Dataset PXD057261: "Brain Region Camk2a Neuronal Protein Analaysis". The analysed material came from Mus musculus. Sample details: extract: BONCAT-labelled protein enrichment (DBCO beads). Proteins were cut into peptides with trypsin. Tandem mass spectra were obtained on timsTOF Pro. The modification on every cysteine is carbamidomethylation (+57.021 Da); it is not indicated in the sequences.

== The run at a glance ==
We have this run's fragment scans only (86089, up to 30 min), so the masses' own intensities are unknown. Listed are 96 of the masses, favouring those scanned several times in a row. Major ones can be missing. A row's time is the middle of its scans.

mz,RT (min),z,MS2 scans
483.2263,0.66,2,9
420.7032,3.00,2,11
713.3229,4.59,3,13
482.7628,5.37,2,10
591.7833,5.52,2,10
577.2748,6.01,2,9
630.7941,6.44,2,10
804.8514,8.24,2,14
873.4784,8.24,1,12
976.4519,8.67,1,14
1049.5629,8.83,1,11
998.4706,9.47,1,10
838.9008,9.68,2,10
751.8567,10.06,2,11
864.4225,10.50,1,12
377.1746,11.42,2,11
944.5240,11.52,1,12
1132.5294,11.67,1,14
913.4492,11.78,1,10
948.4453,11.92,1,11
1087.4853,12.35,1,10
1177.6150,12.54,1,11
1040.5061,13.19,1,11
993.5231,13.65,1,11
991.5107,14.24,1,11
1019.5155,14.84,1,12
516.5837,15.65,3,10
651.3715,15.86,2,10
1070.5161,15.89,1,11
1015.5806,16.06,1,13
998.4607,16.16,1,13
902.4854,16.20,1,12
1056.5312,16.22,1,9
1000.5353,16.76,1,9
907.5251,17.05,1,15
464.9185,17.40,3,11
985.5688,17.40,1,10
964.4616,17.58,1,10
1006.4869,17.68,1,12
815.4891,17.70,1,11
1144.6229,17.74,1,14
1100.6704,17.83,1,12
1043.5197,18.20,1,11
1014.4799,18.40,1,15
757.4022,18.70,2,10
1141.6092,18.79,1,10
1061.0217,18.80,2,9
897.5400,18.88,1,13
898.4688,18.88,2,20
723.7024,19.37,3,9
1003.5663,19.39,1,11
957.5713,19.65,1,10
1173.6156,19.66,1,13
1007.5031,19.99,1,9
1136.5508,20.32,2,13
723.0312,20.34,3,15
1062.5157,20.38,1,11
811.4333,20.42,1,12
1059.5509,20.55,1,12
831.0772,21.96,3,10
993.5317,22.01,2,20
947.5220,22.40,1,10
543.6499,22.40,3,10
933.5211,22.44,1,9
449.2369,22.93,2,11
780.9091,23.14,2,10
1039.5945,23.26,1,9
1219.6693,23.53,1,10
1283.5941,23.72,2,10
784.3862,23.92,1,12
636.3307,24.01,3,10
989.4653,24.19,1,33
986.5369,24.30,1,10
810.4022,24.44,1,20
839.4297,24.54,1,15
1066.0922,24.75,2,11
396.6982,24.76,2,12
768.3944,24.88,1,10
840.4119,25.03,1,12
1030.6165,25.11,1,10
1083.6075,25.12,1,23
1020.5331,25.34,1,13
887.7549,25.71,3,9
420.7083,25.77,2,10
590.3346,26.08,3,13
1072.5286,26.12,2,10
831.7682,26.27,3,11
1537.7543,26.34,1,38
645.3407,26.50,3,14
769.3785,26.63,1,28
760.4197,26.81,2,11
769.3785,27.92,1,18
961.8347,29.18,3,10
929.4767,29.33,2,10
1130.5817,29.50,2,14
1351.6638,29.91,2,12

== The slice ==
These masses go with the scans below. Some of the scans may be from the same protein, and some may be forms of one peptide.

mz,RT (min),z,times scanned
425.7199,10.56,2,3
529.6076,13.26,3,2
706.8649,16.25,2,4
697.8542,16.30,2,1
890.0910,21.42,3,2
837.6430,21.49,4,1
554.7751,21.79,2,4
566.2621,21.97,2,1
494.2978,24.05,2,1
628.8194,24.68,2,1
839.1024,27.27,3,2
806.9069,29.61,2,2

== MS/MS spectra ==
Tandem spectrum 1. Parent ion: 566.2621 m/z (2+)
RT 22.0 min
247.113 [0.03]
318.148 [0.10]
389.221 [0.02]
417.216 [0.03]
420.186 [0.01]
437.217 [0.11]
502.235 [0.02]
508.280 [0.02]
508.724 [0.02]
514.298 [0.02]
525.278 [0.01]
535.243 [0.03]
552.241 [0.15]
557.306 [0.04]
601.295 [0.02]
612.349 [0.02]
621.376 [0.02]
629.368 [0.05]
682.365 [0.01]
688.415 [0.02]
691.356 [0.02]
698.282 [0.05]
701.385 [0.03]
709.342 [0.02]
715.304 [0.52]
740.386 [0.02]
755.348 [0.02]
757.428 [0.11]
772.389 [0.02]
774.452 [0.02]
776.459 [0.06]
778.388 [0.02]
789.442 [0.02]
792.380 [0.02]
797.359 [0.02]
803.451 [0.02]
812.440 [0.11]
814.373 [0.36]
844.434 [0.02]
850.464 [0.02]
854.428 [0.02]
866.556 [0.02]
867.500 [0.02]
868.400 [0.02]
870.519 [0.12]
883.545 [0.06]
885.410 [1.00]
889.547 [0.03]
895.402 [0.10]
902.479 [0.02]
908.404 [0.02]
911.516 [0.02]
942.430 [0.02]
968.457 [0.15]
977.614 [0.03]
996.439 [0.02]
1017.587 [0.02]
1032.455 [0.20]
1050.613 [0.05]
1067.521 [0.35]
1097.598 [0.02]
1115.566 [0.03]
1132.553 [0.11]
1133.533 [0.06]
Proposed peptide: VM(ox)AVYDFDR
Chance of being right: 99%
Fragment ions:
- y_7, 885.410
- y_5, 715.304
- y_6, 814.373
- y_8, 1032.455
- y_4, 552.241
- y_3, 437.217
- b_3, 318.148
- y_5-NH3, 698.282
- b_2, 247.113
- b_4, 417.216
- a_4, 389.221
- y_3-NH3, 420.186

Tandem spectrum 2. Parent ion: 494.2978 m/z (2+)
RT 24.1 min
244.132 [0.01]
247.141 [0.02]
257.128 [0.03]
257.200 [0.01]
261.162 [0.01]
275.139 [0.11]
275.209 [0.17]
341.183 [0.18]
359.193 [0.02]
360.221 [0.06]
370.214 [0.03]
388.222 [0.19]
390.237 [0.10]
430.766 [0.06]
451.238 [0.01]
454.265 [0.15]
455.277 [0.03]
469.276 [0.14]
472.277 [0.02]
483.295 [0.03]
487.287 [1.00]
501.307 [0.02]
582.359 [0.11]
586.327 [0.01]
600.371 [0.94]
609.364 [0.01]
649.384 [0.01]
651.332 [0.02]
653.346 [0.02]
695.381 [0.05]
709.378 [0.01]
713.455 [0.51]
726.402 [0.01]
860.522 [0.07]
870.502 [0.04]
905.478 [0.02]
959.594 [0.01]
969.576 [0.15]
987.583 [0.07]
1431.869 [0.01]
Proposed peptide: (fo)-VFLLPDKK
Chance of being right: 85%
Fragment ions:
- y_4, 487.287
- y_5, 600.371
- y_6, 713.455
- b_3, 388.222
- internal PDK, 341.183
- y_2, 275.209
- internal LPDK, 454.265
- y_4-H2O, 469.276
- b_2, 275.139
- y_5-H2O, 582.359
- y_3, 390.237
- y_7, 860.522
- parent, 987.583
- y_7++, 430.766
- b_6-H2O, 695.381
- b_3-H2O, 370.214
- b_2-H2O, 257.128
- b_4-H2O, 483.295
- a_2, 247.141
- b_4, 501.307
- internal FL, 261.162

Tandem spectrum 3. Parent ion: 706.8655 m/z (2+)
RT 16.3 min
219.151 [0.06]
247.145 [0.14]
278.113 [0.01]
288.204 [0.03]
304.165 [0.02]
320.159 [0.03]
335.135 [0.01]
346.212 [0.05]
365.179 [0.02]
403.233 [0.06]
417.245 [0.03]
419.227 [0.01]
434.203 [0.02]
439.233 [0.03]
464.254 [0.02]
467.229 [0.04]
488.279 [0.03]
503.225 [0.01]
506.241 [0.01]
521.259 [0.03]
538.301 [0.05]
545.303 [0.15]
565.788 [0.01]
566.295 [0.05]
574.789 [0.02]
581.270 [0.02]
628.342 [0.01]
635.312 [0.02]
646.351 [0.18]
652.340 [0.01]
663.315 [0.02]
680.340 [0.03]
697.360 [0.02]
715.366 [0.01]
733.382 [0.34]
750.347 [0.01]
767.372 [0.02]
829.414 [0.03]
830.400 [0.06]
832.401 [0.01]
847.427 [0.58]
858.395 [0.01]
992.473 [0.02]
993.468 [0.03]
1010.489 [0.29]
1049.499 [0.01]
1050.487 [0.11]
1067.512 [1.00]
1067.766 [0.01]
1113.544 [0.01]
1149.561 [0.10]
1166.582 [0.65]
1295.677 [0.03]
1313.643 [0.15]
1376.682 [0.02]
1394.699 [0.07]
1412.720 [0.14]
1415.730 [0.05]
Proposed peptide: VFVGYNSTGAELR
Chance of being right: 99%
Fragment ions:
- y_10, 1067.512
- y_11, 1166.582
- y_8, 847.427
- y_7, 733.382
- y_9, 1010.489
- y_6, 646.351
- y_5, 545.303
- y_12, 1313.643
- parent, 1412.720
- b_2, 247.145
- y_10-NH3, 1050.487
- y_11-NH3, 1149.561
- a_2, 219.151
- b_4, 403.233
- y_8-NH3, 830.400
- a_5, 538.301
- b_3, 346.212
- b_5, 566.295
- internal FVGY, 467.229
- y_4, 488.279
- y_9-NH3, 993.468
- y_3, 417.245
- y_8-H2O, 829.414
- y_2, 288.204
- b_6, 680.340
- internal VGY, 320.159
- internal FVG, 304.165
- y_9-H2O, 992.473
- b_6-NH3, 663.315
- internal VGYN, 434.203
- y_11-H2O++, 574.789
- b_7, 767.372
- y_10-H2O, 1049.499
- y_7-H2O, 715.366
- a_6, 652.340
- b_7-NH3, 750.347
- internal GYN, 335.135
- y_6-H2O, 628.342
- internal YN, 278.113

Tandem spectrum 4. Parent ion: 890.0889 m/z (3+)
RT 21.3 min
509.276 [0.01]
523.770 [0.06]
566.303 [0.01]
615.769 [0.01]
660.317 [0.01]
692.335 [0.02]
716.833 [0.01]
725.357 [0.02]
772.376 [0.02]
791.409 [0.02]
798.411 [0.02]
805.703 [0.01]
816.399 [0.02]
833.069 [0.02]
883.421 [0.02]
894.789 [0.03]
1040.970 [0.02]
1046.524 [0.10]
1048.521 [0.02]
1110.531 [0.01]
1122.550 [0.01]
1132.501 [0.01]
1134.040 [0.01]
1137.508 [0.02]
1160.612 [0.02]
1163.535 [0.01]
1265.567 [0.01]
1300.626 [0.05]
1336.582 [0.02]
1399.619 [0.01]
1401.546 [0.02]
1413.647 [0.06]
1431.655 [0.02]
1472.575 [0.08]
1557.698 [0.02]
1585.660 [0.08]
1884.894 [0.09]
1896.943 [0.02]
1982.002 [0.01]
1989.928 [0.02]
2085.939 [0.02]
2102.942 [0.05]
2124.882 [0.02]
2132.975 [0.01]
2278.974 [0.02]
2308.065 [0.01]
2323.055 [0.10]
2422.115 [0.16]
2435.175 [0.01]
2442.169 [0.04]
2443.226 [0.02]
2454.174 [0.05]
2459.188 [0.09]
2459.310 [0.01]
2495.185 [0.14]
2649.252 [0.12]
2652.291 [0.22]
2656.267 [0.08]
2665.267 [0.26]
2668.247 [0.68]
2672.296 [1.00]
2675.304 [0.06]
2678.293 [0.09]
Proposed peptide: VFVGYNSTGAELRHW(diox)SDM(ox)LANPR
Chance of being right: 20%
Could also be: VFVGYNSTGAELRH(ox)W(diox)SDMLANPR - 15%
The fragments leave the site open.
Fragment ions, assuming the first:
- parent, 2668.247
- y_21, 2422.115
- y_20, 2323.055
- y_16-NH3, 1884.894
- y_11-NH3, 1413.647
- y_18, 2102.942
- y_18-NH3, 2085.939
- y_12++, 772.376
- b_18-H2O++, 1040.970
- y_9, 1137.508
- b_5, 566.303

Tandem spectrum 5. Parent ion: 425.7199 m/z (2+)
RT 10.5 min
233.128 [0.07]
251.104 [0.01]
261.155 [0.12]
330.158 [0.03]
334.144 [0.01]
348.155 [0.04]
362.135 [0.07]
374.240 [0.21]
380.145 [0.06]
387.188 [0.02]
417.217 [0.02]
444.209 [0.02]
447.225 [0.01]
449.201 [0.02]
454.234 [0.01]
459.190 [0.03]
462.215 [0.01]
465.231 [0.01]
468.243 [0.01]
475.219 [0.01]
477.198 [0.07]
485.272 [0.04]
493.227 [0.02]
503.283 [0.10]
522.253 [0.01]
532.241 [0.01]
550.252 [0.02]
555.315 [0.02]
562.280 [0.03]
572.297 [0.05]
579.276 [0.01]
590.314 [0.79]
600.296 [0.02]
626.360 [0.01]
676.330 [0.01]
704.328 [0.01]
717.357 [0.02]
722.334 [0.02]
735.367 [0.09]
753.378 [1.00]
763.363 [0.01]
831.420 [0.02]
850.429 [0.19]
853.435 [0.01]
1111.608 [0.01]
Proposed peptide: PYSELGGK
Chance of being right: 99%
Fragment ions:
- y_7, 753.378
- y_6, 590.314
- y_4, 374.240
- parent, 850.429
- y_3, 261.155
- y_5, 503.283
- y_7-H2O, 735.367
- b_4, 477.198
- internal YSE-H2O, 362.135
- a_2, 233.128
- internal YSE, 380.145
- y_5-H2O, 485.272
- b_3, 348.155
- b_4-H2O, 459.190
- internal SELG, 387.188
- a_4, 449.201
- internal YSEL, 493.227
- a_7, 676.330
- b_7, 704.328
- internal YS, 251.104

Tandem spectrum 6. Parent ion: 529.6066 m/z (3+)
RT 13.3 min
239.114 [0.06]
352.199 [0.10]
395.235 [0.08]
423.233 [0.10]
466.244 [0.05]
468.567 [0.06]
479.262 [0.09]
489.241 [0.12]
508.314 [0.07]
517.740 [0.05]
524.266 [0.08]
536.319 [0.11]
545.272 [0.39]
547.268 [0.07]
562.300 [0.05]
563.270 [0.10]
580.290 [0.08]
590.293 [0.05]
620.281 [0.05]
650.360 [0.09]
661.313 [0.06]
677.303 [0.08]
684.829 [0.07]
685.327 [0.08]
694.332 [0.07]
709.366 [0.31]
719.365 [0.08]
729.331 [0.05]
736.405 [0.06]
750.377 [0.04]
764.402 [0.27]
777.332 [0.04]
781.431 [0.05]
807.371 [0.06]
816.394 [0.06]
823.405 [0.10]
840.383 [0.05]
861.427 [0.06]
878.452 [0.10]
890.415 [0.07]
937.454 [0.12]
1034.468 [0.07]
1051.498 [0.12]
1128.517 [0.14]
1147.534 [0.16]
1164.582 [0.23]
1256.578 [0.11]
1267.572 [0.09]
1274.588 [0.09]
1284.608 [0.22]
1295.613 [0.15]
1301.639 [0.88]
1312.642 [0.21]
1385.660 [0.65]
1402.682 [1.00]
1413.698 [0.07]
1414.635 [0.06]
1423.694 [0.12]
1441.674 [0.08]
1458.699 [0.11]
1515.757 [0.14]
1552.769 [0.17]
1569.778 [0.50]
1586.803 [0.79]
Proposed peptide: AITHLNNNFMVGQK
Chance of being right: 75%
Fragment ions:
- y_12, 1402.682
- y_11, 1301.639
- parent, 1586.803
- y_12-NH3, 1385.660
- y_5-NH3, 545.272
- y_6, 709.366
- b_7, 764.402
- y_10, 1164.582
- y_11-NH3, 1284.608
- b_12, 1312.642
- b_12-NH3, 1295.613
- y_13, 1515.757
- b_13-NH3, 1423.694
- y_8, 937.454
- y_9, 1051.498
- b_5, 536.319
- internal ITH, 352.199
- b_8, 878.452
- b_4, 423.233
- y_7, 823.405
- b_6, 650.360
- y_9-NH3, 1034.468
- b_8-NH3, 861.427
- a_7, 736.405
- internal TH, 239.114
- y_5, 562.300
- y_9-NH3++, 517.740

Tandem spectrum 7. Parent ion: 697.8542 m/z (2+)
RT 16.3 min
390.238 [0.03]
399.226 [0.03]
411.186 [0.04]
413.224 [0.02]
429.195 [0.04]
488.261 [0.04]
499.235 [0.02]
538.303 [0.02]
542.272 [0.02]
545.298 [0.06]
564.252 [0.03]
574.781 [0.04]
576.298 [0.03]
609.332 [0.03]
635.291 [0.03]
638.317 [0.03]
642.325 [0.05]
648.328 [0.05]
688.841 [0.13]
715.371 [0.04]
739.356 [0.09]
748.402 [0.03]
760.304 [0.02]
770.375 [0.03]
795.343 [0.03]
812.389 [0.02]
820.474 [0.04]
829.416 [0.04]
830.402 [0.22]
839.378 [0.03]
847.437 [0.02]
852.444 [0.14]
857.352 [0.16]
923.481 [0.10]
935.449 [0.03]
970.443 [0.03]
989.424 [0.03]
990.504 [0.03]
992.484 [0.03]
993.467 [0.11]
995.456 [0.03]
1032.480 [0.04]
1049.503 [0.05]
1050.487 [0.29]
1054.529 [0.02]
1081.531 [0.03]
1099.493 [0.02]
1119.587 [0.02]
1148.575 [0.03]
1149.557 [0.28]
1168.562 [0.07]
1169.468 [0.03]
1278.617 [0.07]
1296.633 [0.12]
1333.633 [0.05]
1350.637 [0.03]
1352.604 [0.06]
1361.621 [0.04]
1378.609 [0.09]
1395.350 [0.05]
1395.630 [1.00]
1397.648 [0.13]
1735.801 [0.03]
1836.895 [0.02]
Proposed peptide: VFVGYNST(-h2o)GAELR
Chance of being right: 25%
Could also be: VFVGYNS(-h2o)TGAELR - 15%
The fragments leave the site open.
Fragment ions, assuming the first:
- parent-H2O++, 688.841
- y_12-NH3, 1278.617
- y_5, 545.298
- y_10, 1049.503
- y_12++, 648.328
- y_11++, 574.781
- y_8, 829.416
- y_7, 715.371
- y_10-NH3, 1032.480
- y_9, 992.484
- y_11, 1148.575
- y_8-NH3, 812.389

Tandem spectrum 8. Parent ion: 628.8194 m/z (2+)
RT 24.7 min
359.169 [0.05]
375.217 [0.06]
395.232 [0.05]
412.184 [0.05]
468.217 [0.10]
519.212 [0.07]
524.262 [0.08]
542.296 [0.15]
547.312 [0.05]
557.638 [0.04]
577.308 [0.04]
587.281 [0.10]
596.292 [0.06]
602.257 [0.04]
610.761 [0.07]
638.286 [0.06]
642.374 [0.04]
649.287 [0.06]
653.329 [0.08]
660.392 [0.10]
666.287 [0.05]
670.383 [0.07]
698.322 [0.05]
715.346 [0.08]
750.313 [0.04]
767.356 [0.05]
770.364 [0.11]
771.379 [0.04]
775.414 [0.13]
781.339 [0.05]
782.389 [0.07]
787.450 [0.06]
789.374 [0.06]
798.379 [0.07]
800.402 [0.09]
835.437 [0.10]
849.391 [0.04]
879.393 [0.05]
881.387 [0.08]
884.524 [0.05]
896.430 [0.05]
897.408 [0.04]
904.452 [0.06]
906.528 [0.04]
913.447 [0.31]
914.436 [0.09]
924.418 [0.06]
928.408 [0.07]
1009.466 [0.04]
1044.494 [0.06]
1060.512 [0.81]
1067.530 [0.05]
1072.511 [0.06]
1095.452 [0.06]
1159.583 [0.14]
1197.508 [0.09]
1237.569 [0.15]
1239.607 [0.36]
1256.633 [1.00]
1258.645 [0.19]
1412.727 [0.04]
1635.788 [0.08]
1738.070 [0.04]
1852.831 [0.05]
Proposed peptide: PVFNEQFTFK
Chance of being right: 99%
Fragment ions:
- parent, 1256.633
- y_8, 1060.512
- y_7, 913.447
- y_4, 542.296
- y_9, 1159.583
- b_5, 587.281
- b_6, 715.346
- y_5-NH3, 653.329
- y_3, 395.232
- b_6-NH3, 698.322
- y_7-NH3, 896.430

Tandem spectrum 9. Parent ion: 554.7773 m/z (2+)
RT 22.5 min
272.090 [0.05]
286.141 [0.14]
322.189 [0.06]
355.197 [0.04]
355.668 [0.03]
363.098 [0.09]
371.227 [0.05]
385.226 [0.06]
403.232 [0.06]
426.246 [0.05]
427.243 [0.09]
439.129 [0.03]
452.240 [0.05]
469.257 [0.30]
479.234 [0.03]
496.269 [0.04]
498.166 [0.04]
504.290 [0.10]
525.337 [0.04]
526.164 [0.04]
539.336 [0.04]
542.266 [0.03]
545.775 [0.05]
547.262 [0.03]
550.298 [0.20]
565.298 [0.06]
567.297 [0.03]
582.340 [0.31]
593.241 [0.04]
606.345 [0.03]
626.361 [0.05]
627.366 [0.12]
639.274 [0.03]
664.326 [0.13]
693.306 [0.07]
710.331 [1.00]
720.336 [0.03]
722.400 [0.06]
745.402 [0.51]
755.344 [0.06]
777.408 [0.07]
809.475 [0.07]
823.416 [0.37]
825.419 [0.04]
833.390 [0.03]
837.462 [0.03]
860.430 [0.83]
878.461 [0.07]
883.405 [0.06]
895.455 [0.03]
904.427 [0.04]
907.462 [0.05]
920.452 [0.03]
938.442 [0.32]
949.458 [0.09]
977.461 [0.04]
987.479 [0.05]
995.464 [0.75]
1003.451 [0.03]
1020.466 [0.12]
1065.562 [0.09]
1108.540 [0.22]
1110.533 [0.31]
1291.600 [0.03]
Proposed peptide: LGDICFS(fo)LR
Chance of being right: 85%
Fragment ions:
- y_5, 710.331
- y_8, 995.464
- y_6, 823.416
- y_7, 938.442
- y_4, 550.298
- b_3, 286.141
- y_5-NH3, 693.306
- y_3, 403.232
- parent-H2O++, 545.775
- y_8-H2O, 977.461
- y_5++, 355.668

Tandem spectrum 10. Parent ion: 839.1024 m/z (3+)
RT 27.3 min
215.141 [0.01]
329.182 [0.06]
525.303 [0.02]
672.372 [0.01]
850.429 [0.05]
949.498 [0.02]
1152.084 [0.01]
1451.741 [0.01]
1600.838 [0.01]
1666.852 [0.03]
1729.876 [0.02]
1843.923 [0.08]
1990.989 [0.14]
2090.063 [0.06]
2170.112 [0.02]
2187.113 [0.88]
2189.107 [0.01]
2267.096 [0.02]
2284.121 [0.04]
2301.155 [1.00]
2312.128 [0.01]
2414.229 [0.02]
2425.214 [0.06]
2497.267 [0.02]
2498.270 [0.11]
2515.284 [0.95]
Proposed peptide: TLNPVFNEQFTFKVPYSELGGK
Chance of being right: 99%
Fragment ions:
- y_20, 2301.155
- parent, 2515.284
- y_19, 2187.113
- y_17, 1990.989
- y_16, 1843.923
- b_3, 329.182
- y_18, 2090.063
- y_8, 850.429
- y_20-NH3, 2284.121
- b_5, 525.303
- y_21, 2414.229
- y_9, 949.498
- y_15, 1729.876
- b_6, 672.372
- y_14, 1600.838
- b_2, 215.141

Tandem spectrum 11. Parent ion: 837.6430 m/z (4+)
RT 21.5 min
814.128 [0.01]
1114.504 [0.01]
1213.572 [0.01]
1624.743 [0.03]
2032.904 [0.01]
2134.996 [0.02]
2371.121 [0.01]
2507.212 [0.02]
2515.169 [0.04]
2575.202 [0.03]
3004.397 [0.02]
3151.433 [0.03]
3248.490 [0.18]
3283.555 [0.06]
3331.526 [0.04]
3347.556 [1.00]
Proposed peptide: VPM(ox)NTVDFGHVTEEWRDLQSAEKEEQEK
Chance of being right: 90%
Fragment ions:
- parent, 3347.556
- y_27, 3248.490
- y_26, 3151.433
- y_27++, 1624.743
- y_21, 2575.202
- y_25, 3004.397
- y_17, 2134.996
- b_10, 1114.504
- y_19, 2371.121
- b_11, 1213.572

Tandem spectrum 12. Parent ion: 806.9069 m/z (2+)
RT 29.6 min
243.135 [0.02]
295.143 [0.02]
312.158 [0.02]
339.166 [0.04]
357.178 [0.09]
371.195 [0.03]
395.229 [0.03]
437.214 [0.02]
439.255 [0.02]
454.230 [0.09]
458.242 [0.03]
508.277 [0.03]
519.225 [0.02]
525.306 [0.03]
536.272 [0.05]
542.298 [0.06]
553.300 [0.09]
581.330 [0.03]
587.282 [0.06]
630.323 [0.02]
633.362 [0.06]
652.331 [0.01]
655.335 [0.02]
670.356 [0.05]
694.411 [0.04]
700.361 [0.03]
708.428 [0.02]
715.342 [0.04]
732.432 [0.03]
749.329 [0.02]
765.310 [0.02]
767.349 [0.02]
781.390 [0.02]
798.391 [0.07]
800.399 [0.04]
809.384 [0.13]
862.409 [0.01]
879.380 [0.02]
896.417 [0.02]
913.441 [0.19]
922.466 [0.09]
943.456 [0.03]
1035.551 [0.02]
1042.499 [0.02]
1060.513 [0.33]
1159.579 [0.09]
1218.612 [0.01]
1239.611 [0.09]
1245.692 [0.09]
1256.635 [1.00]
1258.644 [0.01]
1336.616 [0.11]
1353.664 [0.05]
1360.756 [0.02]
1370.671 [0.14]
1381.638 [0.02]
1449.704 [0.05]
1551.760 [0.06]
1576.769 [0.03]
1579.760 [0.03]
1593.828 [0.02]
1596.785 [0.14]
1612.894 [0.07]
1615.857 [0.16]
Compared with scan 8, this peptide measures about 356.17 Da heavier. Recurring here: that scan's y_3, y_4, y_7, y_8 and y_9. Moved by the same mass: that scan's b_5 to 943.456 (b_8 here).
Proposed peptide: (fo)-TLNPVFNEQFTFK
Chance of being right: 75%
Could also be: T(fo)LNPVFNEQFTFK - 10%
The fragments leave the site open.
Fragment ions, assuming the first:
- y_10, 1256.635
- y_8, 1060.513
- y_7, 913.441
- y_11, 1370.671
- b_4, 454.230
- y_9, 1159.579
- y_10-NH3, 1239.611
- b_3, 357.178
- b_5, 553.300
- parent-NH3++, 798.391
- y_4, 542.298
- internal PVFNE, 587.282
- y_11-NH3, 1353.664
- y_5, 670.356
- b_5-NH3, 536.272
- b_3-H2O, 339.166
- internal PVFNEQ, 715.342
- b_8, 943.456
- y_3, 395.229
- internal NPVF, 458.242
- a_5, 525.306
- b_6, 700.361
- b_2, 243.135
- y_6-H2O, 781.390
- y_8-H2O, 1042.499
- y_7-NH3, 896.417

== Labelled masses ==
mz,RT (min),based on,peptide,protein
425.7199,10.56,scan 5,PYSELGGK,Syt1
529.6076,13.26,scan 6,AITHLNNNFMVGQK (uncertain),-
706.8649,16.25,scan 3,VFVGYNSTGAELR,Syt1
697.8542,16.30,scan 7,VFVGYNST(-h2o)GAELR (only a guess),"Syt1, if the peptide is right"
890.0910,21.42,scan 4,VFVGYNSTGAELRHW(diox)SDM(ox)LANPR (only a guess),"Syt1, if the peptide is right"
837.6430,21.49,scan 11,VPM(ox)NTVDFGHVTEEWRDLQSAEKEEQEK,Syt1
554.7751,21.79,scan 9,LGDICFS(fo)LR,Syt1 (or a close relative)
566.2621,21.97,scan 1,VM(ox)AVYDFDR,Syt1 (or a close relative)
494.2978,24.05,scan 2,(fo)-VFLLPDKK,Syt1 (or a close relative)
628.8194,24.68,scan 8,PVFNEQFTFK,Syt1
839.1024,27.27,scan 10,TLNPVFNEQFTFKVPYSELGGK,Syt1
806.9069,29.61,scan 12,(fo)-TLNPVFNEQFTFK (site uncertain),Syt1

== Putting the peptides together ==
- Scans 1, 2, 3, 5, 8, 9, 10, 11 and 12: 9 peptides of Synaptotagmin-1 (Syt1, P46096). These scans cover residues 183-190, 201-222, 225-233, 245-281 and 376-388 of its 421 residues. 3 of the peptides could also come from a close relative. Scans 4 and 7 may belong here too.